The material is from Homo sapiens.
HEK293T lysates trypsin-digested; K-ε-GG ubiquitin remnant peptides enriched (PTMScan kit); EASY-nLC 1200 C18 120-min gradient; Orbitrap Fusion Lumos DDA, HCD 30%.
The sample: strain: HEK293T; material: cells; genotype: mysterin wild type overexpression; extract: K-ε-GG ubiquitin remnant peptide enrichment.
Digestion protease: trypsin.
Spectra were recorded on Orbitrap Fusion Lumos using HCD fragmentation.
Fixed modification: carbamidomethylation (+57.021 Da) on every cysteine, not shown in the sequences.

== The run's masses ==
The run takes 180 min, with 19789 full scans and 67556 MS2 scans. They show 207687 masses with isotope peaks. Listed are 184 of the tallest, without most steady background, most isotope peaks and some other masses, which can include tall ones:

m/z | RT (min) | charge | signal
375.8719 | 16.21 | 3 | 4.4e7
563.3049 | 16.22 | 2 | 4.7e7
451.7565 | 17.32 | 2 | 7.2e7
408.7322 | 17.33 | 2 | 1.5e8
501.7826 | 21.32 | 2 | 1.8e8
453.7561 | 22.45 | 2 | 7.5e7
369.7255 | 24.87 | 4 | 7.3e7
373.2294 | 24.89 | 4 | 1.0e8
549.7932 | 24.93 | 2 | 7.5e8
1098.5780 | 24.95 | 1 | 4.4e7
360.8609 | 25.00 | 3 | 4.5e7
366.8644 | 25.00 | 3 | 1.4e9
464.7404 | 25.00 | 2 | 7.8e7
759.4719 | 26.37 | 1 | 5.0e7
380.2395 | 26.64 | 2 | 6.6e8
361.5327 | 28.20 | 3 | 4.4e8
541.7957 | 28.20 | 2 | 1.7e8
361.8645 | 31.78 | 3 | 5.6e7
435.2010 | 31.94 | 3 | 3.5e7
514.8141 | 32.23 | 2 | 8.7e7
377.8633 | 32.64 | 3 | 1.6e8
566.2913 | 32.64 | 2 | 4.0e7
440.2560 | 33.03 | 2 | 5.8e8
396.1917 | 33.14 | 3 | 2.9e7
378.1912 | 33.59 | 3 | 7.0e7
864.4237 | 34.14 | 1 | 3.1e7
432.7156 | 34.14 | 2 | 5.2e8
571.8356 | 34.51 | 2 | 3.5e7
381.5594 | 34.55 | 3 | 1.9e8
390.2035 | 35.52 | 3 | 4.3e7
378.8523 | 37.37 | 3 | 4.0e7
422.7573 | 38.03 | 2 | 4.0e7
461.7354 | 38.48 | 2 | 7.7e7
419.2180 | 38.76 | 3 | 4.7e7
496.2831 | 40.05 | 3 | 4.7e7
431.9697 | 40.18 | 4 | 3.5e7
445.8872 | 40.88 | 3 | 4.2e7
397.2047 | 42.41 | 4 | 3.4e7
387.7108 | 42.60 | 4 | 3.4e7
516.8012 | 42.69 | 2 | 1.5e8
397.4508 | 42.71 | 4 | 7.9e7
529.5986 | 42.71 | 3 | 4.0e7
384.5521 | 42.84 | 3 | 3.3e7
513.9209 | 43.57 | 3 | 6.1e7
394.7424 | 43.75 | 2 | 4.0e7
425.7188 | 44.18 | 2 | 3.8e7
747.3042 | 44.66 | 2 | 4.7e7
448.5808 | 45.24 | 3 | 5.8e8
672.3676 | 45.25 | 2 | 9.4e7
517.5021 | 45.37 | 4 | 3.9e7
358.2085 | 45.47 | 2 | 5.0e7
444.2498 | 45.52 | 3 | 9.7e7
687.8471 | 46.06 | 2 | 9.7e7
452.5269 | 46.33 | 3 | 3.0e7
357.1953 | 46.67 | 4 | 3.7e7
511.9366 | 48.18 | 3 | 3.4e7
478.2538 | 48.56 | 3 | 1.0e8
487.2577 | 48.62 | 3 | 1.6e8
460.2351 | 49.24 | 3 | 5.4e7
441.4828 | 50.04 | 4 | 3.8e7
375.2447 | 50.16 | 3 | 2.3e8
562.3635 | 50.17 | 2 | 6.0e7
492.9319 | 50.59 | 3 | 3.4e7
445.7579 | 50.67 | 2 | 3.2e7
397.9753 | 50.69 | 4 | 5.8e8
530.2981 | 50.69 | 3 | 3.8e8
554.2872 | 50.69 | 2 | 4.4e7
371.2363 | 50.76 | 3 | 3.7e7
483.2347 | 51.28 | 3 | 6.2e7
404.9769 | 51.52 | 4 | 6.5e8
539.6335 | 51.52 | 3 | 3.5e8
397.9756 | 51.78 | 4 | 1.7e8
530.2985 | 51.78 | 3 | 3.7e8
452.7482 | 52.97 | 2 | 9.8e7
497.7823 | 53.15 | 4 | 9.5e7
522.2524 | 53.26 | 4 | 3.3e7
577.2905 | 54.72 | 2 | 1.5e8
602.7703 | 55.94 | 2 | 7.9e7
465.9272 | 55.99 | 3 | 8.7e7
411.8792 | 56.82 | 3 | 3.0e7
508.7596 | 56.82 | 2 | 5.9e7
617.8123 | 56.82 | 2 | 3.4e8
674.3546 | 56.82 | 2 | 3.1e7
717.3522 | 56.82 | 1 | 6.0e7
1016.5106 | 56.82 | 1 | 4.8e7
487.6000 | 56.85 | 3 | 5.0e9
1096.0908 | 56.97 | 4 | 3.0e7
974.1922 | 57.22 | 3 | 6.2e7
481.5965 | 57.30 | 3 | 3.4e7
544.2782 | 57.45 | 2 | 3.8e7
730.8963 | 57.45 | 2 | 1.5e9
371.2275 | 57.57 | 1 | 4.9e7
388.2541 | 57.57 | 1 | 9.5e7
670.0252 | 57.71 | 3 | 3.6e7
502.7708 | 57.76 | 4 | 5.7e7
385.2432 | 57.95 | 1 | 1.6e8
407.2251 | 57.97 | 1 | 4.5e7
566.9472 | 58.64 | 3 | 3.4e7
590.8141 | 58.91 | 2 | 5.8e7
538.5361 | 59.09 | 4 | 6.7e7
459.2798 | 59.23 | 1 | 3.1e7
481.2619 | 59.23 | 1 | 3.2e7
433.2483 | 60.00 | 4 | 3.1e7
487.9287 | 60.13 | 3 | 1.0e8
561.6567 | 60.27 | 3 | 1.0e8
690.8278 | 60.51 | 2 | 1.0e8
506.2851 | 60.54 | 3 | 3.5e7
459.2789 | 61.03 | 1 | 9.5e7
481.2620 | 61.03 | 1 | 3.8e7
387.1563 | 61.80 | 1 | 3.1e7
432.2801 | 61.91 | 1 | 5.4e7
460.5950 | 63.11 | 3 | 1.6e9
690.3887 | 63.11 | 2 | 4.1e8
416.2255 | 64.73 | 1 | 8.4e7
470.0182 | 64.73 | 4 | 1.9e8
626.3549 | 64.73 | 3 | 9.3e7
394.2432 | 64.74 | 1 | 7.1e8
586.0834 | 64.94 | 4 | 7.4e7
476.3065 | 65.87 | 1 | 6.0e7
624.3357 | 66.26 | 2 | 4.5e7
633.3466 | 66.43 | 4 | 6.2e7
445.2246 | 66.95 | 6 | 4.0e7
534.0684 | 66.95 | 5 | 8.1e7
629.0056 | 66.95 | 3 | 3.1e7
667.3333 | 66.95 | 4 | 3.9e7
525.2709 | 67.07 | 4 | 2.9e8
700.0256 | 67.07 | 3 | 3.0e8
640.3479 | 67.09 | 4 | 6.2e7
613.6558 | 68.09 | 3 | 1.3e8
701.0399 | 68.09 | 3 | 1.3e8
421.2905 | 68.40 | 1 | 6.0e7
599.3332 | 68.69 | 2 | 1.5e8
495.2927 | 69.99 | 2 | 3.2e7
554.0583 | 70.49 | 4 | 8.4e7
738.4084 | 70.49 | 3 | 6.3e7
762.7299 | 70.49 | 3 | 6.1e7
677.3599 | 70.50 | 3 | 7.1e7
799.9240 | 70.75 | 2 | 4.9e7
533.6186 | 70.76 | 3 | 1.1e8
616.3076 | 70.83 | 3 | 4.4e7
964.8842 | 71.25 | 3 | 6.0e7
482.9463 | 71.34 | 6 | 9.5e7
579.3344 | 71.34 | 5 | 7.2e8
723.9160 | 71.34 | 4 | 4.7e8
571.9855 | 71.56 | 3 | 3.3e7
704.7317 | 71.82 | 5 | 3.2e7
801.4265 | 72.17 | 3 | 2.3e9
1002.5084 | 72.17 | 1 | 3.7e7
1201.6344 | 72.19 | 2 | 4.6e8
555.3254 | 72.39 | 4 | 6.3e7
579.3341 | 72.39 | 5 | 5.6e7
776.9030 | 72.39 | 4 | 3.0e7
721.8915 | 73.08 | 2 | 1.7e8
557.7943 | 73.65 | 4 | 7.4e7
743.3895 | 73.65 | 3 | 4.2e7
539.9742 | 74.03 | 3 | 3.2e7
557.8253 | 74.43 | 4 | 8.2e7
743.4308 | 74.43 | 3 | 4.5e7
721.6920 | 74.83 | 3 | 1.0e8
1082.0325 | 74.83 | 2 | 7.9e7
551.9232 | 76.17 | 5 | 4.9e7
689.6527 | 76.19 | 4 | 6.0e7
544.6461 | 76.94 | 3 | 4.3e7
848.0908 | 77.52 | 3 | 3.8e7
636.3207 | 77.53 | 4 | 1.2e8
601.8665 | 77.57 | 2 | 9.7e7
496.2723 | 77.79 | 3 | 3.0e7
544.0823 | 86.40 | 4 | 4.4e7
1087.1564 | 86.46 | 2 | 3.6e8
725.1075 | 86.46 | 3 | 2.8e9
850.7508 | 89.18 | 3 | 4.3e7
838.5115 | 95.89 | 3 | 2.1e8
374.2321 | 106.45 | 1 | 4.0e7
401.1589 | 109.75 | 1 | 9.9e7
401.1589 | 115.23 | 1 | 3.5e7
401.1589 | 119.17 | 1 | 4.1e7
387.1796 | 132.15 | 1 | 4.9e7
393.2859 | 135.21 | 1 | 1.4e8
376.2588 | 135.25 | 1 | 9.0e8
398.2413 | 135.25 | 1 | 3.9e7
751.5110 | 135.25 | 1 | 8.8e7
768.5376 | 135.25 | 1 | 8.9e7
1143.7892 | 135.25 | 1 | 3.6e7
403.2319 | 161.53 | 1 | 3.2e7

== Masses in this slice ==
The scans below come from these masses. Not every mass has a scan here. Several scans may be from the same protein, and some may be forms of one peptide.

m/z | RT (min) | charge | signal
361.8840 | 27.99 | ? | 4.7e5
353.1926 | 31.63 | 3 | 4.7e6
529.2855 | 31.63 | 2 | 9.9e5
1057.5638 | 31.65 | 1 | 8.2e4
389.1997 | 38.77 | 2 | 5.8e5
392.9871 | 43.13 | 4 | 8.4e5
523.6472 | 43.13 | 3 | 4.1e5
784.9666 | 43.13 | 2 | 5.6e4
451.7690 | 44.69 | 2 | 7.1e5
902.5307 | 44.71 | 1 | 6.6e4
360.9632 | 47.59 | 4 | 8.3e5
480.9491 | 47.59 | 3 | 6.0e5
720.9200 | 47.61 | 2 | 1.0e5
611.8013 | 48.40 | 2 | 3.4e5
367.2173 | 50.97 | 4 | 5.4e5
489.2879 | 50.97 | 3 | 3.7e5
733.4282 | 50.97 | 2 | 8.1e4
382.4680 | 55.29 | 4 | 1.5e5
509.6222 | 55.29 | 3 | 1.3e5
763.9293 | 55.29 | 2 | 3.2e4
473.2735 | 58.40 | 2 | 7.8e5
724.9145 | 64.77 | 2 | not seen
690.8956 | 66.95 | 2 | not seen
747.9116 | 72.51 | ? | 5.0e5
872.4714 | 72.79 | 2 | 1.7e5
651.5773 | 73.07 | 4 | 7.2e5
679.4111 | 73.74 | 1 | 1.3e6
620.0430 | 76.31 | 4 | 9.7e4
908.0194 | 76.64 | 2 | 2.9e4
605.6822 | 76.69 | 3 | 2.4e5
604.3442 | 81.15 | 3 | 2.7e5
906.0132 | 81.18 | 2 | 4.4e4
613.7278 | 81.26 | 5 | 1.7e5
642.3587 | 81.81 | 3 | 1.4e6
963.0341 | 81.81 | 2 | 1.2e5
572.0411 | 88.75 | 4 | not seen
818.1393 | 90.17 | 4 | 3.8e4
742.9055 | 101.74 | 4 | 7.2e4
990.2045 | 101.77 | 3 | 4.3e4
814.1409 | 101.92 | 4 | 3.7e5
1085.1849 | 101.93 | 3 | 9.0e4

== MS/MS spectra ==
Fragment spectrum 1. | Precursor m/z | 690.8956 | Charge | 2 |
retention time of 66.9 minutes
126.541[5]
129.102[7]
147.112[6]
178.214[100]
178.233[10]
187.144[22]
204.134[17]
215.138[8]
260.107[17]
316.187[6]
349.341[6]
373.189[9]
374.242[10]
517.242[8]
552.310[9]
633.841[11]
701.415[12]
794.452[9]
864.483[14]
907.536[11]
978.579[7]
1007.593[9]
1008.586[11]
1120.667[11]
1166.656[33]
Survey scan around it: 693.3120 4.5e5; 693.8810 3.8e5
Possible identities:
* TITSALK[+114.0429]TYLR (99%)
Explained peaks:
126.541[5] <?>
129.102[7] <?>
147.112[6] <?>
178.214[100] <?>
178.233[10] <?>
187.144[22] <a2>
204.134[17] <?>
215.138[8] <b2>
260.107[17] <?>
316.187[6] <b3>
349.341[6] <?>
373.189[9] <?>
374.242[10] <?>
517.242[8] <?>
552.310[9] <y4>
633.841[11] <?>
701.415[12] <?>
794.452[9] <y5>
864.483[14] <?>
907.536[11] <y6>
978.579[7] <y7>
1007.593[9] <?>
1008.586[11] <?>
1120.667[11] <?>
1166.656[33] <y9>

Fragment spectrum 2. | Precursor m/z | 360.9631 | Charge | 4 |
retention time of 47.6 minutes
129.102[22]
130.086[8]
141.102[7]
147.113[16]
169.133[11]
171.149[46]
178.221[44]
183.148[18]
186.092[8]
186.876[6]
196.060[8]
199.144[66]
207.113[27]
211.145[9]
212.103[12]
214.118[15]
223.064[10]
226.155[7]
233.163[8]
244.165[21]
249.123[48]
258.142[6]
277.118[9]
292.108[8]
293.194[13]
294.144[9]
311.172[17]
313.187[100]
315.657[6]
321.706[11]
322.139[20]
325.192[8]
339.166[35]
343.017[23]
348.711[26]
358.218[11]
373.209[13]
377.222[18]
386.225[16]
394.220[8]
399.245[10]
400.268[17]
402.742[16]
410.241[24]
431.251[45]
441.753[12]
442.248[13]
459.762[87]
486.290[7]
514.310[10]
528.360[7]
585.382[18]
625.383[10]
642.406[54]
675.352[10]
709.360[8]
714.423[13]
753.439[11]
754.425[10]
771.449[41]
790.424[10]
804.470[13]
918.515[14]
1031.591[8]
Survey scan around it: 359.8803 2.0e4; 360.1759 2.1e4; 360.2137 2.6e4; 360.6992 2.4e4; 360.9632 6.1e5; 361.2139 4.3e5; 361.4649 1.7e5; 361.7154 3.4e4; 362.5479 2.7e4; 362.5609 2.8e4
Possible identities:
* VVNPLFEK[+114.0429]RPK (99%)
Explained peaks:
129.102[22] <y1-H2O>
130.086[8] <y1-NH3>
141.102[7] <?>
147.113[16] <y1>
169.133[11] <?>
171.149[46] <a2>
178.221[44] <?>
183.148[18] <PL-CO internal>
186.092[8] <?>
186.876[6] <?>
196.060[8] <?>
199.144[66] <b2>
207.113[27] <?>
211.145[9] <PL internal>
212.103[12] <NP internal>
214.118[15] <VN internal>
223.064[10] <?>
226.155[7] <y2-H2O>
233.163[8] <?>
244.165[21] <y2>
249.123[48] <FE-CO internal>
258.142[6] <?>
277.118[9] <FE internal>
292.108[8] <?>
293.194[13] <?>
294.144[9] <?>
311.172[17] <VNP internal>
313.187[100] <b3>
315.657[6] <?>
321.706[11] <y4^2+>
322.139[20] <?>
325.192[8] <?>
339.166[35] <?>
343.017[23] <?>
348.711[26] <?>
358.218[11] <?>
373.209[13] <?>
377.222[18] <y5-H2O^2+>
386.225[16] <y5^2+>
394.220[8] <?>
399.245[10] <K[+114.0429]R internal>
400.268[17] <y3>
402.742[16] <?>
410.241[24] <b4>
431.251[45] <?>
441.753[12] <?>
442.248[13] <?>
459.762[87] <y6^2+>
486.290[7] <?>
514.310[10] <?>
528.360[7] <?>
585.382[18] <?>
625.383[10] <y4-NH3>
642.406[54] <y4>
675.352[10] <?>
709.360[8] <?>
714.423[13] <?>
753.439[11] <y5-H2O>
754.425[10] <y5-NH3>
771.449[41] <y5>
790.424[10] <?>
804.470[13] <?>
918.515[14] <y6>
1031.591[8] <y7>

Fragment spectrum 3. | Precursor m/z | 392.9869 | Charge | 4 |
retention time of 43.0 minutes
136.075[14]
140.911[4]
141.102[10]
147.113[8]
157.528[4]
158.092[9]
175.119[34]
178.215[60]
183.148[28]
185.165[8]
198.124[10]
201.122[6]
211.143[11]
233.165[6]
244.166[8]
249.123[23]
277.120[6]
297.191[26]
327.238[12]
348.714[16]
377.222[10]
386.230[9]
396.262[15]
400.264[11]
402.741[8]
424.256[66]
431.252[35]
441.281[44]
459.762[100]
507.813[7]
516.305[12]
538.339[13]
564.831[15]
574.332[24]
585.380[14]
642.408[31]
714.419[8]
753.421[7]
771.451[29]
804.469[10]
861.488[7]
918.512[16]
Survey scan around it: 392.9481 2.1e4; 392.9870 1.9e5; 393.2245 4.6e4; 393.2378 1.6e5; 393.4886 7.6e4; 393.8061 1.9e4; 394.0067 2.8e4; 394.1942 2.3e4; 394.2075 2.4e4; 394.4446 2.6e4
Against scan 2, this peptide measures about 128.10 Da heavier. Shared peaks include scan 2's y1, y2, y3, y4, y5, y5^2+, y6 and y6^2+. Moved by the same mass: that scan's b2 to 327.238 (b3 here), b3 to 441.281 (b4 here), b4 to 538.339 (b5 here).
Possible identities:
* KVVNPLFEK[+114.0429]RPK (99%)
Explained peaks:
136.075[14] <?>
140.911[4] <?>
141.102[10] <?>
147.113[8] <y1>
157.528[4] <?>
158.092[9] <?>
175.119[34] <?>
178.215[60] <?>
183.148[28] <?>
185.165[8] <?>
198.124[10] <?>
201.122[6] <?>
211.143[11] <b2-NH3>
233.165[6] <?>
244.166[8] <y2>
249.123[23] <FE-CO internal>
277.120[6] <FE internal>
297.191[26] <?>
327.238[12] <b3>
348.714[16] <?>
377.222[10] <y5-H2O^2+>
386.230[9] <y5^2+>
396.262[15] <?>
400.264[11] <y3>
402.741[8] <?>
424.256[66] <b4-NH3>
431.252[35] <?>
441.281[44] <b4>
459.762[100] <y6^2+>
507.813[7] <?>
516.305[12] <y7^2+>
538.339[13] <b5>
564.831[15] <y8^2+>
574.332[24] <?>
585.380[14] <?>
642.408[31] <y4>
714.419[8] <?>
753.421[7] <?>
771.451[29] <y5>
804.469[10] <?>
861.488[7] <?>
918.512[16] <y6>

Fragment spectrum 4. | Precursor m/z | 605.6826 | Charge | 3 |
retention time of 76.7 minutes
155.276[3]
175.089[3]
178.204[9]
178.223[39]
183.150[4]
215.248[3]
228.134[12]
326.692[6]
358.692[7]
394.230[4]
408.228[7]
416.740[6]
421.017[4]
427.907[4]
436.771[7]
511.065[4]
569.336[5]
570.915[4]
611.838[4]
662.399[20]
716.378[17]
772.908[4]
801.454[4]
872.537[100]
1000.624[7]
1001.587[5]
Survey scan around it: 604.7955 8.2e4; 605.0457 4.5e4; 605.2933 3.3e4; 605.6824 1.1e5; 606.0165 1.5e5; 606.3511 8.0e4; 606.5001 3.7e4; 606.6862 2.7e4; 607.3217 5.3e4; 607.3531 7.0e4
Possible identities:
* VQK[+114.0429]VM[+15.9949]VQPINLIFR (90%)
Explained peaks:
155.276[3] <?>
175.089[3] <?>
178.204[9] <?>
178.223[39] <?>
183.150[4] <?>
215.248[3] <?>
228.134[12] <b2>
326.692[6] <?>
358.692[7] <b5^2+>
394.230[4] <?>
408.228[7] <b6^2+>
416.740[6] <?>
421.017[4] <?>
427.907[4] <?>
436.771[7] <y7^2+>
511.065[4] <?>
569.336[5] <b4>
570.915[4] <?>
611.838[4] <?>
662.399[20] <y5>
716.378[17] <b5>
772.908[4] <?>
801.454[4] <?>
872.537[100] <y7>
1000.624[7] <?>
1001.587[5] <?>

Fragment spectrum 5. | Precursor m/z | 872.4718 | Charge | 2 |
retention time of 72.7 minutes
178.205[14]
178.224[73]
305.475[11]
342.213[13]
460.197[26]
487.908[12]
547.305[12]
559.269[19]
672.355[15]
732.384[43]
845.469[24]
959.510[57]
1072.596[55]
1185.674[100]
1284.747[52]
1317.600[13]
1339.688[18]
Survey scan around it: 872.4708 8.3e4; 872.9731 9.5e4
Possible identities:
* GCK[+114.0429]VLLNIGQQMLR (99%)
Explained peaks:
178.205[14] <?>
178.224[73] <?>
305.475[11] <?>
342.213[13] <K[+114.0429]V internal>
460.197[26] <b3>
487.908[12] <?>
547.305[12] <y4>
559.269[19] <b4>
672.355[15] <b5>
732.384[43] <y6>
845.469[24] <y7>
959.510[57] <y8>
1072.596[55] <y9>
1185.674[100] <y10>
1284.747[52] <y11>
1317.600[13] <?>
1339.688[18] <?>

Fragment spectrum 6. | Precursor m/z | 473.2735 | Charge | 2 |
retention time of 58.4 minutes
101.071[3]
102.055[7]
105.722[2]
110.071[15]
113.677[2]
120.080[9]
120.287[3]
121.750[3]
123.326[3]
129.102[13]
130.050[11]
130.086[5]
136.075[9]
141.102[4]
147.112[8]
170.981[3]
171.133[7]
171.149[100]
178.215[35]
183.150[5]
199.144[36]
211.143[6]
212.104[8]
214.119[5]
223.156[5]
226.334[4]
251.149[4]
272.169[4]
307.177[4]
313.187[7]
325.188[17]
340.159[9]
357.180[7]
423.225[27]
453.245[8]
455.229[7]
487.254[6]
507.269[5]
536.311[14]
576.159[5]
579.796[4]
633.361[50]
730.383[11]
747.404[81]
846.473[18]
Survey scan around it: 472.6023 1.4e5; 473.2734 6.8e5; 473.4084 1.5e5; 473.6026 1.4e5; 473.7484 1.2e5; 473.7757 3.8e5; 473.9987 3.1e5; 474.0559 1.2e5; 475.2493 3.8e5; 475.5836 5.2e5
Compared with scan 2, the neutral mass is about 495.29 Da lighter. Recurring here: that scan's b2, b3 and y1. Shifted by that mass: that scan's y6 to 423.225 (y3 here), y7 to 536.311 (y4 here).
Possible identities:
* VVNPLFEK (99%)
Explained peaks:
101.071[3] <?>
102.055[7] <immonium E>
105.722[2] <?>
110.071[15] <?>
113.677[2] <?>
120.080[9] <immonium F>
120.287[3] <?>
121.750[3] <?>
123.326[3] <?>
129.102[13] <y1-H2O>
130.050[11] <?>
130.086[5] <y1-NH3>
136.075[9] <?>
141.102[4] <?>
147.112[8] <y1>
170.981[3] <?>
171.133[7] <?>
171.149[100] <a2>
178.215[35] <?>
183.150[5] <PL-CO internal>
199.144[36] <b2>
211.143[6] <PL internal>
212.104[8] <NP internal>
214.119[5] <VN internal>
223.156[5] <?>
226.334[4] <?>
251.149[4] <?>
272.169[4] <?>
307.177[4] <?>
313.187[7] <b3>
325.188[17] <NPL internal>
340.159[9] <?>
357.180[7] <?>
423.225[27] <y3>
453.245[8] <?>
455.229[7] <?>
487.254[6] <PLFE internal>
507.269[5] <?>
536.311[14] <y4>
576.159[5] <?>
579.796[4] <?>
633.361[50] <y5>
730.383[11] <y6-NH3>
747.404[81] <y6>
846.473[18] <y7>

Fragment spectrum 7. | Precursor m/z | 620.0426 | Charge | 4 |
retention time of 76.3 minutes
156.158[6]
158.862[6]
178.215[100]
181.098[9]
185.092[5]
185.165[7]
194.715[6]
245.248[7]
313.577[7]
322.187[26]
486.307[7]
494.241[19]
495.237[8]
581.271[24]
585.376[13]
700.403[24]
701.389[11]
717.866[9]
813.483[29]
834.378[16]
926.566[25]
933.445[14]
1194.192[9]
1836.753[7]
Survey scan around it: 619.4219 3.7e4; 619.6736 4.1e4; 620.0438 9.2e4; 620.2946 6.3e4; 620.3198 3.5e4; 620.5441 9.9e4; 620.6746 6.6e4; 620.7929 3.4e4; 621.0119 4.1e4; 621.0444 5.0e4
Possible identities:
* EMYKTDLEK[+114.0429]DIISDTSGDFR (30%)
* EMYK[+114.0429]TDLEKDIISDTSGDFR (30%)
Too few site-determining ions to place the modification firmly.
Explained peaks (best match):
156.158[6] <?>
158.862[6] <?>
178.215[100] <?>
181.098[9] <?>
185.092[5] <?>
185.165[7] <?>
194.715[6] <?>
245.248[7] <?>
313.577[7] <?>
322.187[26] <y2>
486.307[7] <?>
494.241[19] <y4>
495.237[8] <?>
581.271[24] <y5>
585.376[13] <?>
700.403[24] <?>
701.389[11] <?>
717.866[9] <?>
813.483[29] <?>
834.378[16] <?>
926.566[25] <?>
933.445[14] <?>
1194.192[9] <?>
1836.753[7] <?>

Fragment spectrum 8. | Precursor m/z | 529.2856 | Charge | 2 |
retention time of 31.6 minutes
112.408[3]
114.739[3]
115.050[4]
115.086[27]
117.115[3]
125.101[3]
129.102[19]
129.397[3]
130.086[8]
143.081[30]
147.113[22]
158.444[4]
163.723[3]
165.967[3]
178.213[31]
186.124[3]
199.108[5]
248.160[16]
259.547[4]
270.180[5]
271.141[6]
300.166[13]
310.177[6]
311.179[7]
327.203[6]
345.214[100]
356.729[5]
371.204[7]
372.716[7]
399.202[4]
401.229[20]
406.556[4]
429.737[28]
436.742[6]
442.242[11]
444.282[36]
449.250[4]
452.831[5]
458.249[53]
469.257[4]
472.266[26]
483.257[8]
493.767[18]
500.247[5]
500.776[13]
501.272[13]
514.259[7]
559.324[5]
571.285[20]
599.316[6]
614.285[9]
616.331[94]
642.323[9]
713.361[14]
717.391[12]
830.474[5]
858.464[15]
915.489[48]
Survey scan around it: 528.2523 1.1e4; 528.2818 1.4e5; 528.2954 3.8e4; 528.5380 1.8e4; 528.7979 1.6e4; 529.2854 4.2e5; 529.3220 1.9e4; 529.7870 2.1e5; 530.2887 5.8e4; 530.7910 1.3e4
Possible identities:
* AAGK[+114.0429]GDVPTK (99%)
Explained peaks:
112.408[3] <?>
114.739[3] <?>
115.050[4] <?>
115.086[27] <a2>
117.115[3] <?>
125.101[3] <?>
129.102[19] <y1-H2O>
129.397[3] <?>
130.086[8] <y1-NH3>
143.081[30] <b2>
147.113[22] <y1>
158.444[4] <?>
163.723[3] <?>
165.967[3] <?>
178.213[31] <?>
186.124[3] <?>
199.108[5] <PT internal>
248.160[16] <y2>
259.547[4] <?>
270.180[5] <?>
271.141[6] <?>
300.166[13] <GK[+114.0429] internal>
310.177[6] <?>
311.179[7] <?>
327.203[6] <y3-H2O>
345.214[100] <y3>
356.729[5] <?>
371.204[7] <AGK[+114.0429] internal>
372.716[7] <?>
399.202[4] <?>
401.229[20] <?>
406.556[4] <?>
429.737[28] <y7^2+>
436.742[6] <?>
442.242[11] <b4>
444.282[36] <y4>
449.250[4] <?>
452.831[5] <?>
458.249[53] <y8^2+>
469.257[4] <?>
472.266[26] <?>
483.257[8] <?>
493.767[18] <y9^2+>
500.247[5] <?>
500.776[13] <?>
501.272[13] <?>
514.259[7] <K[+114.0429]GDV internal>
559.324[5] <?>
571.285[20] <?>
599.316[6] <?>
614.285[9] <b6>
616.331[94] <y6>
642.323[9] <?>
713.361[14] <b7>
717.391[12] <?>
830.474[5] <?>
858.464[15] <y7>
915.489[48] <y8>

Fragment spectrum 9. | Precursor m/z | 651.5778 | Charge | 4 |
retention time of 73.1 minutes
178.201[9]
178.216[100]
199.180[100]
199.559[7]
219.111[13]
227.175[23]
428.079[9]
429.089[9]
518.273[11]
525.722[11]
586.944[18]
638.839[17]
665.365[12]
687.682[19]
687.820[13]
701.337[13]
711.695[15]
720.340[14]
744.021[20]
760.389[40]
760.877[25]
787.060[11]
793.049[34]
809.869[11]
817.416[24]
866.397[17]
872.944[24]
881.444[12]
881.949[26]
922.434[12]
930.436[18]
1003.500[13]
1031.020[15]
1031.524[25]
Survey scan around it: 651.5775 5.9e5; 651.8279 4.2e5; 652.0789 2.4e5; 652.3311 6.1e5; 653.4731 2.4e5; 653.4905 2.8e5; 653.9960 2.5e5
Possible identities: unidentified

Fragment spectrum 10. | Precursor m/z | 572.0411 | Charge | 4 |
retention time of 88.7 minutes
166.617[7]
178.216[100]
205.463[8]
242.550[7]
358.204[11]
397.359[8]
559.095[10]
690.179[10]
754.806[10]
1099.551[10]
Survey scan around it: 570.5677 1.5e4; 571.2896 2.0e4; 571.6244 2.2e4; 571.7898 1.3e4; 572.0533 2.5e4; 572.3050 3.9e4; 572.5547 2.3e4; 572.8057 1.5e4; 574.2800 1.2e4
Possible identities:
* SPRSGTSPKGPWSSTGHVQFGK (50%)
Explained peaks:
166.617[7] <?>
178.216[100] <?>
205.463[8] <?>
242.550[7] <?>
358.204[11] <y6^2+>
397.359[8] <?>
559.095[10] <?>
690.179[10] <?>
754.806[10] <?>
1099.551[10] <y21^2+>

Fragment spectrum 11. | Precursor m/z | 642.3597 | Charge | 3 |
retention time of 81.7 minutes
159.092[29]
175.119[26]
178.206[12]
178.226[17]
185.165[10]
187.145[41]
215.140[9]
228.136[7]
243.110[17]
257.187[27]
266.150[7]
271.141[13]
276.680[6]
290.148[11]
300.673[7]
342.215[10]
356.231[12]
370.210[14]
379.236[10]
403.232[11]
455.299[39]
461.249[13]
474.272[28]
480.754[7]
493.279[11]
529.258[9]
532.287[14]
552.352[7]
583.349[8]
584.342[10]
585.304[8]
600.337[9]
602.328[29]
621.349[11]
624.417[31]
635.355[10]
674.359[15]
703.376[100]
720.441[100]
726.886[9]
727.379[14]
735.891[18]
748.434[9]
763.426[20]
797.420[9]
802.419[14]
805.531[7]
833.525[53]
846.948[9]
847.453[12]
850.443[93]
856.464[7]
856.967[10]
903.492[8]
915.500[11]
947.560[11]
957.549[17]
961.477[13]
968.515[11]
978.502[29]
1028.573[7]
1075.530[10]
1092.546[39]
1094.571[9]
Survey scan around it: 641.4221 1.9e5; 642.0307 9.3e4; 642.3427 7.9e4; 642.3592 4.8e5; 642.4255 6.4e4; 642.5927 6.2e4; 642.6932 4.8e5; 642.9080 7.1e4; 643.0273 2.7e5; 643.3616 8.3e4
Possible identities:
* LK[+114.0429]VPPAINQFTQALDR (99%)
Explained peaks:
159.092[29] <?>
175.119[26] <y1>
178.206[12] <?>
178.226[17] <?>
185.165[10] <?>
187.145[41] <?>
215.140[9] <?>
228.136[7] <IN internal>
243.110[17] <NQ internal>
257.187[27] <?>
266.150[7] <PPA internal>
271.141[13] <?>
276.680[6] <b4^2+>
290.148[11] <y2>
300.673[7] <?>
342.215[10] <K[+114.0429]V internal>
356.231[12] <b2>
370.210[14] <?>
379.236[10] <PPAI internal>
403.232[11] <y3>
455.299[39] <b3>
461.249[13] <?>
474.272[28] <y4>
480.754[7] <y8-H2O^2+>
493.279[11] <PPAIN internal>
529.258[9] <?>
532.287[14] <?>
552.352[7] <b4>
583.349[8] <?>
584.342[10] <?>
585.304[8] <y5-NH3>
600.337[9] <?>
602.328[29] <y5>
621.349[11] <?>
624.417[31] <?>
635.355[10] <?>
674.359[15] <?>
703.376[100] <y6>
720.441[100] <b6>
726.886[9] <y13-H2O^2+>
727.379[14] <y13-NH3^2+>
735.891[18] <y13^2+>
748.434[9] <?>
763.426[20] <?>
797.420[9] <?>
802.419[14] <?>
805.531[7] <a7>
833.525[53] <b7>
846.948[9] <?>
847.453[12] <?>
850.443[93] <y7>
856.464[7] <?>
856.967[10] <?>
903.492[8] <?>
915.500[11] <?>
947.560[11] <?>
957.549[17] <?>
961.477[13] <y8-NH3>
968.515[11] <?>
978.502[29] <y8>
1028.573[7] <?>
1075.530[10] <y9-NH3>
1092.546[39] <y9>
1094.571[9] <?>

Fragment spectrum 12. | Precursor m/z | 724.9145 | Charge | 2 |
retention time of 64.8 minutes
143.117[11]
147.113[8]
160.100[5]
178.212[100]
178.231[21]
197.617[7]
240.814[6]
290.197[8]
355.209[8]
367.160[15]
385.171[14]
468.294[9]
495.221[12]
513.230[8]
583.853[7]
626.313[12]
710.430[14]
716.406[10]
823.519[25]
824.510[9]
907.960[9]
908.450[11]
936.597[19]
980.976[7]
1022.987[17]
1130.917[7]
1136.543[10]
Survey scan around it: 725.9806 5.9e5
Possible identities:
* [-17.0265]-QTATQLLK[+114.0429]LAHK (99%)
Explained peaks:
143.117[11] <?>
147.113[8] <y1>
160.100[5] <?>
178.212[100] <?>
178.231[21] <?>
197.617[7] <?>
240.814[6] <?>
290.197[8] <?>
355.209[8] <y3>
367.160[15] <b4-H2O>
385.171[14] <b4>
468.294[9] <y4>
495.221[12] <b5-H2O>
513.230[8] <b5>
583.853[7] <?>
626.313[12] <b6>
710.430[14] <y5>
716.406[10] <precursor-NH3^2+>
823.519[25] <y6>
824.510[9] <?>
907.960[9] <?>
908.450[11] <?>
936.597[19] <y7>
980.976[7] <?>
1022.987[17] <?>
1130.917[7] <?>
1136.543[10] <?>

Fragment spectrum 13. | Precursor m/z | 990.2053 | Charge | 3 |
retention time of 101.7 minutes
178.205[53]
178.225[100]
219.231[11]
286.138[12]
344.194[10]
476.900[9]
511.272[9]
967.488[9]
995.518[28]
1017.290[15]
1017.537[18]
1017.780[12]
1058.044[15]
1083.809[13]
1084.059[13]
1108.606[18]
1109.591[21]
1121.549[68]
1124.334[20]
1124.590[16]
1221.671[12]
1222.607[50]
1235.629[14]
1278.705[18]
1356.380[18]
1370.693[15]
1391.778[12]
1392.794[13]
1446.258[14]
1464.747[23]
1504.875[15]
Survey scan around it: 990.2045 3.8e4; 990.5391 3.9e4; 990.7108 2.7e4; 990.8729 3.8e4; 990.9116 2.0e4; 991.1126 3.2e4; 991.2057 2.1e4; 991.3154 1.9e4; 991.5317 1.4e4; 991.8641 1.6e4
Possible identities:
* SALSGHLETVILGLLK[+114.0429]TPAQYDASELK (90%)
Explained peaks:
178.205[53] <?>
178.225[100] <?>
219.231[11] <?>
286.138[12] <?>
344.194[10] <?>
476.900[9] <?>
511.272[9] <?>
967.488[9] <?>
995.518[28] <b10>
1017.290[15] <?>
1017.537[18] <?>
1017.780[12] <?>
1058.044[15] <?>
1083.809[13] <?>
1084.059[13] <?>
1108.606[18] <b11>
1109.591[21] <?>
1121.549[68] <y10>
1124.334[20] <?>
1124.590[16] <?>
1221.671[12] <b12>
1222.607[50] <y11>
1235.629[14] <?>
1278.705[18] <b13>
1356.380[18] <?>
1370.693[15] <?>
1391.778[12] <b14>
1392.794[13] <?>
1446.258[14] <?>
1464.747[23] <y12>
1504.875[15] <b15>

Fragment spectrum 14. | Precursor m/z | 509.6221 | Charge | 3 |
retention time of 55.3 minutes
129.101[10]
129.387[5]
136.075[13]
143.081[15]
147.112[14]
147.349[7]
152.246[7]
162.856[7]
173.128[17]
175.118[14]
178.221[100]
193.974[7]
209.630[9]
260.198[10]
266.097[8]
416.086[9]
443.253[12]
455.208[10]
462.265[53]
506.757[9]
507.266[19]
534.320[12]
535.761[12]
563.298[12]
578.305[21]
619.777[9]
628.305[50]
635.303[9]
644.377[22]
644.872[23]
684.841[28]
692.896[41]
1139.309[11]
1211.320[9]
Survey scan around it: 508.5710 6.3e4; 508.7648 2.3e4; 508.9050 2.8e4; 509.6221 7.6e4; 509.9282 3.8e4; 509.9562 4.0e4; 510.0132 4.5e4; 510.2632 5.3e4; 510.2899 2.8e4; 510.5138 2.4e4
Possible identities:
* AAPGYHMAK[+114.0429]LIIK (90%)
Explained peaks:
129.101[10] <y1-H2O>
129.387[5] <?>
136.075[13] <immonium Y>
143.081[15] <b2>
147.112[14] <y1>
147.349[7] <?>
152.246[7] <?>
162.856[7] <?>
173.128[17] <?>
175.118[14] <?>
178.221[100] <?>
193.974[7] <?>
209.630[9] <?>
260.198[10] <y2>
266.097[8] <?>
416.086[9] <?>
443.253[12] <?>
455.208[10] <PGYH internal>
462.265[53] <y11^3+>
506.757[9] <?>
507.266[19] <?>
534.320[12] <y8^2+>
535.761[12] <?>
563.298[12] <?>
578.305[21] <?>
619.777[9] <?>
628.305[50] <?>
635.303[9] <?>
644.377[22] <y10^2+>
644.872[23] <?>
684.841[28] <?>
692.896[41] <y11^2+>
1139.309[11] <?>
1211.320[9] <?>

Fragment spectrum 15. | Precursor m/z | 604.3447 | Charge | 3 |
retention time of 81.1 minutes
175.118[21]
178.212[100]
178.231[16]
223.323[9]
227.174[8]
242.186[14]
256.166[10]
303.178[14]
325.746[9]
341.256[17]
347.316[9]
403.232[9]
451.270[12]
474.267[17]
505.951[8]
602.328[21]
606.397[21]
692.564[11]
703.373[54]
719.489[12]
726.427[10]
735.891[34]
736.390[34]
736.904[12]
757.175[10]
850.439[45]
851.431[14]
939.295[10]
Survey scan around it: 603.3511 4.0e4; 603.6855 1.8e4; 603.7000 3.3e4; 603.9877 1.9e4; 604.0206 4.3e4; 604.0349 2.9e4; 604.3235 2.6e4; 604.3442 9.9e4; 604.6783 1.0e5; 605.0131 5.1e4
Against scan 11, the neutral mass is about 114.04 Da lighter. Shared peaks include scan 11's y1, y3, y4, y5, y6, y7 and y13^2+. Moved by the same mass: that scan's b2 to 242.186, b3 to 341.256, b6 to 606.397, b7 to 719.489.
Possible identities:
* LKVPPAINQFTQALDR (99%)
Explained peaks:
175.118[21] <y1>
178.212[100] <?>
178.231[16] <?>
223.323[9] <?>
227.174[8] <?>
242.186[14] <b2>
256.166[10] <?>
303.178[14] <?>
325.746[9] <?>
341.256[17] <b3>
347.316[9] <?>
403.232[9] <y3>
451.270[12] <?>
474.267[17] <y4>
505.951[8] <?>
602.328[21] <y5>
606.397[21] <b6>
692.564[11] <?>
703.373[54] <y6>
719.489[12] <b7>
726.427[10] <?>
735.891[34] <y13^2+>
736.390[34] <y13^2+ isotope>
736.904[12] <?>
757.175[10] <?>
850.439[45] <y7>
851.431[14] <?>
939.295[10] <?>

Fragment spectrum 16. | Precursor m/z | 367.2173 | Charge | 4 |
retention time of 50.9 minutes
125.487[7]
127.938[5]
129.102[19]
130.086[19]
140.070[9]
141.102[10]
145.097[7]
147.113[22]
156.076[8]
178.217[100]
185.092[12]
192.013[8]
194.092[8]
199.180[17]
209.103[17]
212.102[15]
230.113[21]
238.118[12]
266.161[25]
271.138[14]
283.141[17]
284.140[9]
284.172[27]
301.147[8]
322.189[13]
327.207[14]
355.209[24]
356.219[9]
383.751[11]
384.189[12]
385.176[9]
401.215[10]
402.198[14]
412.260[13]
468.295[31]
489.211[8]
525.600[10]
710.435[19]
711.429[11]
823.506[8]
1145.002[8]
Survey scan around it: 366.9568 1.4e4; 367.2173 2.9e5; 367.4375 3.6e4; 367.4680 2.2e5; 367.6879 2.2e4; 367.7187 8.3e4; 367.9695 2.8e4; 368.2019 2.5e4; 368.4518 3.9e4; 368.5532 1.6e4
Compared with scan 12, the neutral mass is about 17.03 Da heavier. Recurring here: scan 12's y1, y3, y4, y5 and y6. Shifted by that mass: scan 12's b4 to 402.198.
Possible identities:
* QTATQLLK[+114.0429]LAHK (99%)
Explained peaks:
125.487[7] <?>
127.938[5] <?>
129.102[19] <y1-H2O>
130.086[19] <y1-NH3>
140.070[9] <?>
141.102[10] <?>
145.097[7] <?>
147.113[22] <y1>
156.076[8] <?>
178.217[100] <?>
185.092[12] <?>
192.013[8] <?>
194.092[8] <?>
199.180[17] <?>
209.103[17] <AH internal>
212.102[15] <b2-H2O>
230.113[21] <b2>
238.118[12] <?>
266.161[25] <y2-H2O>
271.138[14] <?>
283.141[17] <b3-H2O>
284.140[9] <?>
284.172[27] <y2>
301.147[8] <b3>
322.189[13] <LAH internal>
327.207[14] <?>
355.209[24] <y3>
356.219[9] <?>
383.751[11] <?>
384.189[12] <b4-H2O>
385.176[9] <b4-NH3>
401.215[10] <?>
402.198[14] <b4>
412.260[13] <y6^2+>
468.295[31] <y4>
489.211[8] <?>
525.600[10] <?>
710.435[19] <y5>
711.429[11] <?>
823.506[8] <y6>
1145.002[8] <?>

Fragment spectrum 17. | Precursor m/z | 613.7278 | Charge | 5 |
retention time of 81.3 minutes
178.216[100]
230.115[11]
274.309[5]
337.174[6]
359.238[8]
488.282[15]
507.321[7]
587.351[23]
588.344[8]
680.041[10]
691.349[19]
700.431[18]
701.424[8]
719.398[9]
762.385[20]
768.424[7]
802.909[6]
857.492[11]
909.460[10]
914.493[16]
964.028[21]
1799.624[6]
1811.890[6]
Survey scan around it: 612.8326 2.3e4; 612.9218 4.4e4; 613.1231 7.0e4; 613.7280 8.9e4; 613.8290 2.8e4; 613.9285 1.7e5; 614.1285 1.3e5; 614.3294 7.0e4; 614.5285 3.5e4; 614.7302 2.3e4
Possible identities:
* KTCTTVAFTQVNSEDKGALAK[+114.0429]LVEAIR (50%)
* KTCTTVAFTQVNSEDK[+114.0429]GALAKLVEAIR (35%)
Too few site-determining ions to place the modification firmly.
Explained peaks (best match):
178.216[100] <?>
230.115[11] <TQ internal>
274.309[5] <?>
337.174[6] <b6-H2O^2+>
359.238[8] <y3>
488.282[15] <y4>
507.321[7] <?>
587.351[23] <y5>
588.344[8] <?>
680.041[10] <?>
691.349[19] <b6>
700.431[18] <y6>
701.424[8] <?>
719.398[9] <y19^3+>
762.385[20] <b7>
768.424[7] <y20^3+>
802.909[6] <?>
857.492[11] <y15^2+>
909.460[10] <b8>
914.493[16] <y16^2+>
964.028[21] <y17^2+>
1799.624[6] <?>
1811.890[6] <?>

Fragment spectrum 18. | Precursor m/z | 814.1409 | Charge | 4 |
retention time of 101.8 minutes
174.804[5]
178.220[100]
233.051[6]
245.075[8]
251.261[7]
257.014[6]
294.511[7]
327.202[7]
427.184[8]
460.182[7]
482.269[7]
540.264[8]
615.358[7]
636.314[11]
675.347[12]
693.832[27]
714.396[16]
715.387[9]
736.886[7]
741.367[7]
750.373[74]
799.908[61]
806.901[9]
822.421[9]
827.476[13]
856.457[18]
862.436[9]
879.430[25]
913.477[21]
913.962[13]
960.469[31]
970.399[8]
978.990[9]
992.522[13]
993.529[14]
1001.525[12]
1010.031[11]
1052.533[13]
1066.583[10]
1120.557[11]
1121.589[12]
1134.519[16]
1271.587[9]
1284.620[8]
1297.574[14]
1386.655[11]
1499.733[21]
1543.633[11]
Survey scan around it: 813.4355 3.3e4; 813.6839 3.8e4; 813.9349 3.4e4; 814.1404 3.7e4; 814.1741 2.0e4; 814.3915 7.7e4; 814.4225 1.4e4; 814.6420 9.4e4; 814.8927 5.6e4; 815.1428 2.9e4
Possible identities:
* IEGCIIGFDEYMNLVLDDAEEIHSKTK[+114.0429] (50%)
* IEGCIIGFDEYMNLVLDDAEEIHSK[+114.0429]TK (40%)
Too few site-determining ions to place the modification firmly.
Explained peaks (best match):
174.804[5] <?>
178.220[100] <?>
233.051[6] <?>
245.075[8] <?>
251.261[7] <?>
257.014[6] <?>
294.511[7] <?>
327.202[7] <NLV internal>
427.184[8] <?>
460.182[7] <b4>
482.269[7] <?>
540.264[8] <?>
615.358[7] <?>
636.314[11] <y10^2+>
675.347[12] <?>
693.832[27] <y11^2+>
714.396[16] <y5>
715.387[9] <?>
736.886[7] <?>
741.367[7] <y12-H2O^2+>
750.373[74] <y12^2+>
799.908[61] <y13^2+>
806.901[9] <?>
822.421[9] <?>
827.476[13] <y6>
856.457[18] <y14^2+>
862.436[9] <?>
879.430[25] <?>
913.477[21] <y15^2+>
913.962[13] <?>
960.469[31] <?>
970.399[8] <?>
978.990[9] <y16^2+>
992.522[13] <?>
993.529[14] <?>
1001.525[12] <?>
1010.031[11] <?>
1052.533[13] <?>
1066.583[10] <?>
1120.557[11] <?>
1121.589[12] <?>
1134.519[16] <b10>
1271.587[9] <?>
1284.620[8] <y21^2+>
1297.574[14] <b11>
1386.655[11] <y11>
1499.733[21] <y12>
1543.633[11] <?>

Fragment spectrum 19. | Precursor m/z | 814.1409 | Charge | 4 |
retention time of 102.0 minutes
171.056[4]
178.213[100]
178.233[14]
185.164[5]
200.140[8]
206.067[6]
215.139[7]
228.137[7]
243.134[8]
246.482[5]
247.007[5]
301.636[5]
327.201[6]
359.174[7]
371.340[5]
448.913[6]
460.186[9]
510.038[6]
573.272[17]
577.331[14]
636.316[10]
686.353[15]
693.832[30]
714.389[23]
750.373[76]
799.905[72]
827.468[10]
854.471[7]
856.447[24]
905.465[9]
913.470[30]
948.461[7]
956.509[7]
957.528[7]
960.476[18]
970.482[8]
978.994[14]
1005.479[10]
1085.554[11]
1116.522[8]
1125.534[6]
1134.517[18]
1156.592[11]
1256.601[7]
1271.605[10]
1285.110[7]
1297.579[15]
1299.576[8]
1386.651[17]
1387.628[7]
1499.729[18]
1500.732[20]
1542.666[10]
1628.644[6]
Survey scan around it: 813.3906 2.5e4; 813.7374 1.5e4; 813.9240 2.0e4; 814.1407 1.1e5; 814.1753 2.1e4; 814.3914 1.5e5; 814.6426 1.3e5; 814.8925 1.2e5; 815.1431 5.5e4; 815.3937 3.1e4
Possible identities:
* IEGCIIGFDEYMNLVLDDAEEIHSK[+114.0429]TK (98%)
Explained peaks:
171.056[4] <?>
178.213[100] <?>
178.233[14] <?>
185.164[5] <?>
200.140[8] <NL-CO internal>
206.067[6] <?>
215.139[7] <a2>
228.137[7] <NL internal>
243.134[8] <b2>
246.482[5] <?>
247.007[5] <?>
301.636[5] <?>
327.201[6] <NLV internal>
359.174[7] <MNL internal>
371.340[5] <?>
448.913[6] <?>
460.186[9] <b4>
510.038[6] <?>
573.272[17] <b5>
577.331[14] <y4>
636.316[10] <y10^2+>
686.353[15] <b6>
693.832[30] <y11^2+>
714.389[23] <y5>
750.373[76] <y12^2+>
799.905[72] <y13^2+>
827.468[10] <y6>
854.471[7] <?>
856.447[24] <y14^2+>
905.465[9] <?>
913.470[30] <y15^2+>
948.461[7] <?>
956.509[7] <y7>
957.528[7] <?>
960.476[18] <?>
970.482[8] <y16-NH3^2+>
978.994[14] <y16^2+>
1005.479[10] <b9>
1085.554[11] <y8>
1116.522[8] <?>
1125.534[6] <?>
1134.517[18] <b10>
1156.592[11] <y9>
1256.601[7] <?>
1271.605[10] <?>
1285.110[7] <?>
1297.579[15] <b11>
1299.576[8] <?>
1386.651[17] <y11>
1387.628[7] <?>
1499.729[18] <y12>
1500.732[20] <y12 isotope>
1542.666[10] <b13>
1628.644[6] <?>

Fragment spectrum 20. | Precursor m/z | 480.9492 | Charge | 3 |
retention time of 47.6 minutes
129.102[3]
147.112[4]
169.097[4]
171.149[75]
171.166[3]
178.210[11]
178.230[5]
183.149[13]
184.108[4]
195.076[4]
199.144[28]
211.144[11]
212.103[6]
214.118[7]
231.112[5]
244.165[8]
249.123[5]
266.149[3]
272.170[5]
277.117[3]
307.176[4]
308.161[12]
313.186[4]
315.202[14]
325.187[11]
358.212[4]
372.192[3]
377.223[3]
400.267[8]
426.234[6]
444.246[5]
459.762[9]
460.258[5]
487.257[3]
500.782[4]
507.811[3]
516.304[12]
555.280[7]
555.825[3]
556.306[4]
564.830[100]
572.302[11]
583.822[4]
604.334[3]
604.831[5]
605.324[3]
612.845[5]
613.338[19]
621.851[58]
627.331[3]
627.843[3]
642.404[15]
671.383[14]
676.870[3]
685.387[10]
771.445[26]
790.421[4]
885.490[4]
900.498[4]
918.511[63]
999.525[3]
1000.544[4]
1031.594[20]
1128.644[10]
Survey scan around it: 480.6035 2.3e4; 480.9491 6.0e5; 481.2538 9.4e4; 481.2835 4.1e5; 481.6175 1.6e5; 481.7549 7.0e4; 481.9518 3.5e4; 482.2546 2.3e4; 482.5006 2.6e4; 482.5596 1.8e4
Same neutral mass as scan 2, in a different charge state and at about the same time. Recurring here: that scan's y1, y2, y3, y4, y5, y6, y6^2+ and y7.
Possible identities:
* VVNPLFEK[+114.0429]RPK (99%)
Explained peaks:
129.102[3] <y1-H2O>
147.112[4] <y1>
169.097[4] <?>
171.149[75] <a2>
171.166[3] <?>
178.210[11] <?>
178.230[5] <?>
183.149[13] <PL-CO internal>
184.108[4] <NP-CO internal>
195.076[4] <?>
199.144[28] <b2>
211.144[11] <PL internal>
212.103[6] <NP internal>
214.118[7] <VN internal>
231.112[5] <?>
244.165[8] <y2>
249.123[5] <FE-CO internal>
266.149[3] <?>
272.170[5] <?>
277.117[3] <FE internal>
307.176[4] <?>
308.161[12] <?>
313.186[4] <b3>
315.202[14] <?>
325.187[11] <NPL internal>
358.212[4] <PLF internal>
372.192[3] <?>
377.223[3] <y5-H2O^2+>
400.267[8] <y3>
426.234[6] <?>
444.246[5] <?>
459.762[9] <y6^2+>
460.258[5] <?>
487.257[3] <PLFE internal>
500.782[4] <?>
507.811[3] <?>
516.304[12] <y7^2+>
555.280[7] <?>
555.825[3] <y8-H2O^2+>
556.306[4] <?>
564.830[100] <y8^2+>
572.302[11] <?>
583.822[4] <?>
604.334[3] <?>
604.831[5] <?>
605.324[3] <?>
612.845[5] <y9-H2O^2+>
613.338[19] <y9-NH3^2+>
621.851[58] <y9^2+>
627.331[3] <?>
627.843[3] <?>
642.404[15] <y4>
671.383[14] <y10^2+>
676.870[3] <?>
685.387[10] <?>
771.445[26] <y5>
790.421[4] <?>
885.490[4] <PLFEK[+114.0429]R internal>
900.498[4] <y6-H2O>
918.511[63] <y6>
999.525[3] <?>
1000.544[4] <?>
1031.594[20] <y7>
1128.644[10] <y8>

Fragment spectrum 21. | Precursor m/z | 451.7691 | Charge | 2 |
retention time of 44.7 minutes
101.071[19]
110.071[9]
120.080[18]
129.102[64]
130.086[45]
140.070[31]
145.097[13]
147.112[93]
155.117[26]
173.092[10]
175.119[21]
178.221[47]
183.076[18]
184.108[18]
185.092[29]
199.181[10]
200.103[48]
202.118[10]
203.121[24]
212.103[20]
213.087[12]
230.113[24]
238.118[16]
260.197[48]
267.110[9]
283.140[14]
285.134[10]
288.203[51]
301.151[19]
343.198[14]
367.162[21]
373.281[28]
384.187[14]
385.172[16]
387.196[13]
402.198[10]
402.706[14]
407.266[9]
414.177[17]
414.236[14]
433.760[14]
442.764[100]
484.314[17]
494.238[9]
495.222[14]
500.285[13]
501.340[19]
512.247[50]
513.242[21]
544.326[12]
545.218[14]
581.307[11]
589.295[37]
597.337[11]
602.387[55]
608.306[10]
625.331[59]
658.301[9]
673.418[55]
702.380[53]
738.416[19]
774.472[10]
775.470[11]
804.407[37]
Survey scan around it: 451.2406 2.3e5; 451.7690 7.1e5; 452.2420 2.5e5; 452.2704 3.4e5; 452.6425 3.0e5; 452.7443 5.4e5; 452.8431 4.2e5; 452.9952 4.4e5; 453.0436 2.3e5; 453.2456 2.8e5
Compared with scan 16, the neutral mass is about 563.32 Da lighter. Shared peaks include that scan's b2, b3, b4 and y1. Moved by the same mass: scan 16's y6 to 260.197 (y2 here).
Possible identities:
* QTATQLLK (99%)
Explained peaks:
101.071[19] <a1>
110.071[9] <?>
120.080[18] <?>
129.102[64] <y1-H2O>
130.086[45] <y1-NH3>
140.070[31] <?>
145.097[13] <TA-CO internal>
147.112[93] <y1>
155.117[26] <?>
173.092[10] <TA internal>
175.119[21] <?>
178.221[47] <?>
183.076[18] <?>
184.108[18] <?>
185.092[29] <?>
199.181[10] <?>
200.103[48] <?>
202.118[10] <a2>
203.121[24] <?>
212.103[20] <b2-H2O>
213.087[12] <b2-NH3>
230.113[24] <b2>
238.118[16] <?>
260.197[48] <y2>
267.110[9] <?>
283.140[14] <b3-H2O>
285.134[10] <?>
288.203[51] <?>
301.151[19] <b3>
343.198[14] <TQL internal>
367.162[21] <?>
373.281[28] <y3>
384.187[14] <b4-H2O>
385.172[16] <b4-NH3>
387.196[13] <?>
402.198[10] <b4>
402.706[14] <?>
407.266[9] <?>
414.177[17] <?>
414.236[14] <ATQL internal>
433.760[14] <?>
442.764[100] <precursor-H2O^2+>
484.314[17] <y4-NH3>
494.238[9] <?>
495.222[14] <?>
500.285[13] <?>
501.340[19] <y4>
512.247[50] <b5-H2O>
513.242[21] <?>
544.326[12] <?>
545.218[14] <?>
581.307[11] <?>
589.295[37] <?>
597.337[11] <?>
602.387[55] <y5>
608.306[10] <?>
625.331[59] <b6-H2O>
658.301[9] <?>
673.418[55] <y6>
702.380[53] <?>
738.416[19] <b7-H2O>
774.472[10] <y7>
775.470[11] <?>
804.407[37] <?>

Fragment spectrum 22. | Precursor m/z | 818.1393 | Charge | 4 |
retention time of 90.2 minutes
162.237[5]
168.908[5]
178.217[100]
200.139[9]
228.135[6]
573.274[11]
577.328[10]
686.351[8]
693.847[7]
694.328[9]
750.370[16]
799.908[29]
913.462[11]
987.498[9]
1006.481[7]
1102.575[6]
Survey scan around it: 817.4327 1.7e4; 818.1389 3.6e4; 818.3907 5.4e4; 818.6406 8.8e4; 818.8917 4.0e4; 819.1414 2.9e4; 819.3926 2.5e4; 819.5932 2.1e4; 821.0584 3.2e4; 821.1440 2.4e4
Relative to scan 19, this peptide measures about 15.99 Da heavier. Recurring here: that scan's b5, b6, y4, y12^2+, y13^2+ and y15^2+.
Possible identities:
* IEGCIIGFDEYM[+15.9949]NLVLDDAEEIHSK[+114.0429]TK (55%)
* IEGCIIGFDEYM[+15.9949]NLVLDDAEEIHSKTK[+114.0429] (5%)
Too few site-determining ions to place the modification firmly.
Explained peaks (best match):
162.237[5] <?>
168.908[5] <?>
178.217[100] <?>
200.139[9] <?>
228.135[6] <?>
573.274[11] <b5>
577.328[10] <y4>
686.351[8] <b6>
693.847[7] <?>
694.328[9] <?>
750.370[16] <y12^2+>
799.908[29] <y13^2+>
913.462[11] <y15^2+>
987.498[9] <?>
1006.481[7] <?>
1102.575[6] <?>

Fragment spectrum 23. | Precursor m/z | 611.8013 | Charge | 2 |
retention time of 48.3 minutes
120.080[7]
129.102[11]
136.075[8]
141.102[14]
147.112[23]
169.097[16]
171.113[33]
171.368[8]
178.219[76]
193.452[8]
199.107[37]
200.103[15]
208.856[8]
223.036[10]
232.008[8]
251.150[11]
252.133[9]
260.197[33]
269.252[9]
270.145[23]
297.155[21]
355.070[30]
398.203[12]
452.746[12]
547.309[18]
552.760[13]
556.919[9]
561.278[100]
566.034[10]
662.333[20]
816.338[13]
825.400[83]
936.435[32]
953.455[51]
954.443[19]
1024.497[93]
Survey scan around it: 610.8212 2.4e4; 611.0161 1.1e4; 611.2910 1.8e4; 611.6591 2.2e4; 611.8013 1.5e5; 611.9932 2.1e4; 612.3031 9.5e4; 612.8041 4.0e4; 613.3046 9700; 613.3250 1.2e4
Possible identities:
* TPAQYDASELK (99%)
Explained peaks:
120.080[7] <?>
129.102[11] <y1-H2O>
136.075[8] <immonium Y>
141.102[14] <PA-CO internal>
147.112[23] <y1>
169.097[16] <PA internal>
171.113[33] <a2>
171.368[8] <?>
178.219[76] <?>
193.452[8] <?>
199.107[37] <b2>
200.103[15] <AQ internal>
208.856[8] <?>
223.036[10] <?>
232.008[8] <?>
251.150[11] <?>
252.133[9] <b3-H2O>
260.197[33] <y2>
269.252[9] <?>
270.145[23] <b3>
297.155[21] <PAQ internal>
355.070[30] <?>
398.203[12] <b4>
452.746[12] <?>
547.309[18] <y5>
552.760[13] <y10-NH3^2+>
556.919[9] <?>
561.278[100] <?>
566.034[10] <?>
662.333[20] <y6>
816.338[13] <?>
825.400[83] <y7>
936.435[32] <y8-NH3>
953.455[51] <y8>
954.443[19] <?>
1024.497[93] <y9>

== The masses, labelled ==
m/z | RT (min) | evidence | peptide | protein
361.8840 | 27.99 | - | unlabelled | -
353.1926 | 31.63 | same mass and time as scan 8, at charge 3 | AAGK[+114.0429]GDVPTK | RPL7A
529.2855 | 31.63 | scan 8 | AAGK[+114.0429]GDVPTK | RPL7A
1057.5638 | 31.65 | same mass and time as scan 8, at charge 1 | AAGK[+114.0429]GDVPTK | RPL7A
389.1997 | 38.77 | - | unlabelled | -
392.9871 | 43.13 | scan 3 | KVVNPLFEK[+114.0429]RPK | RPL7A
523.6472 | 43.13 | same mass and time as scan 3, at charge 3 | KVVNPLFEK[+114.0429]RPK | RPL7A
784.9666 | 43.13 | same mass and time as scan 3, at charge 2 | KVVNPLFEK[+114.0429]RPK | RPL7A
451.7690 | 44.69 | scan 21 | QTATQLLK | RPL7A
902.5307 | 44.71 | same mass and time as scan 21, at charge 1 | QTATQLLK | RPL7A
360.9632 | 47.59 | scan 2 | VVNPLFEK[+114.0429]RPK | RPL7A
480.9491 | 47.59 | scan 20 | VVNPLFEK[+114.0429]RPK | RPL7A
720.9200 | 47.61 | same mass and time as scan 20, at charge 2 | VVNPLFEK[+114.0429]RPK | RPL7A
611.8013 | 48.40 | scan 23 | TPAQYDASELK | ANXA2 (or a close relative)
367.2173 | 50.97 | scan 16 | QTATQLLK[+114.0429]LAHK | RPL7A
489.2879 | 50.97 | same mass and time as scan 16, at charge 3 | QTATQLLK[+114.0429]LAHK | RPL7A
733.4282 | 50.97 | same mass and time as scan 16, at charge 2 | QTATQLLK[+114.0429]LAHK | RPL7A
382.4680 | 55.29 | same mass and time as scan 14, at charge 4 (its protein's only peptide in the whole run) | AAPGYHMAK[+114.0429]LIIK | PYGB (rests on one peptide)
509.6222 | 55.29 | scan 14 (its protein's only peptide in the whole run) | AAPGYHMAK[+114.0429]LIIK | PYGB (rests on one peptide)
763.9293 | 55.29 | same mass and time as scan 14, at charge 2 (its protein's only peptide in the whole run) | AAPGYHMAK[+114.0429]LIIK | PYGB (rests on one peptide)
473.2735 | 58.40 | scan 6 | VVNPLFEK | RPL7A
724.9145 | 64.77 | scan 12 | [-17.0265]-QTATQLLK[+114.0429]LAHK | RPL7A
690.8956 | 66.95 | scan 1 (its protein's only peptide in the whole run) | TITSALK[+114.0429]TYLR | ARHGAP26 (rests on one peptide)
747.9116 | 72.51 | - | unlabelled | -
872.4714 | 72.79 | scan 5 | GCK[+114.0429]VLLNIGQQMLR | SLC7A1
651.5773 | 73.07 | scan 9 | unlabelled | -
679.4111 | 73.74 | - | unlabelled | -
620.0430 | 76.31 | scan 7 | EMYKTDLEK[+114.0429]DIISDTSGDFR (only a guess) | ANXA2 (or a close relative), if the peptide is right
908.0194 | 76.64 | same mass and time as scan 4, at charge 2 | VQK[+114.0429]VM[+15.9949]VQPINLIFR | SNRPE
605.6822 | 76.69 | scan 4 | VQK[+114.0429]VM[+15.9949]VQPINLIFR | SNRPE
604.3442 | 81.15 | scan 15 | LKVPPAINQFTQALDR | RPL7A
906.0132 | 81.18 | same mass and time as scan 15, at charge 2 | LKVPPAINQFTQALDR | RPL7A
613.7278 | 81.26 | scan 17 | KTCTTVAFTQVNSEDKGALAK[+114.0429]LVEAIR (site uncertain) | RPL7A
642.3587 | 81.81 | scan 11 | LK[+114.0429]VPPAINQFTQALDR | RPL7A
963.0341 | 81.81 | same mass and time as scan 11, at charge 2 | LK[+114.0429]VPPAINQFTQALDR | RPL7A
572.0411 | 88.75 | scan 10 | SPRSGTSPKGPWSSTGHVQFGK (only a guess) | MTX1, if the peptide is right
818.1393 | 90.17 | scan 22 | IEGCIIGFDEYM[+15.9949]NLVLDDAEEIHSK[+114.0429]TK (uncertain) | SNRPE, if the peptide is right
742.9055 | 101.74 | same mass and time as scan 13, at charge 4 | SALSGHLETVILGLLK[+114.0429]TPAQYDASELK | ANXA2 (or a close relative)
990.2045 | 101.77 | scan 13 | SALSGHLETVILGLLK[+114.0429]TPAQYDASELK | ANXA2 (or a close relative)
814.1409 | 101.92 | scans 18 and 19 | IEGCIIGFDEYMNLVLDDAEEIHSK[+114.0429]TK | SNRPE
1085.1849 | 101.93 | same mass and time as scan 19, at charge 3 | IEGCIIGFDEYMNLVLDDAEEIHSK[+114.0429]TK | SNRPE

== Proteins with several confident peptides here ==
- Scans 2, 3, 6, 8, 11, 12, 15, 16, 17, 20 and 21: 8 peptides of Large ribosomal subunit protein eL8 (RPL7A, P62424). These scans cover residues 26-37, 74-101, 122-131 and 197-223 of its 266 residues.
- Scans 4, 18 and 19: 2 peptides of Small nuclear ribonucleoprotein E (SNRPE, P62304). These scans cover residues 10-23 and 43-69 of its 92 residues. Scan 22 may belong here too.
- Scans 13 and 23: 2 peptides of Annexin A2 (ANXA2, P07355). These scans cover residues 89-115 of its 339 residues. Each could also come from a close relative. Scan 7 may belong here too.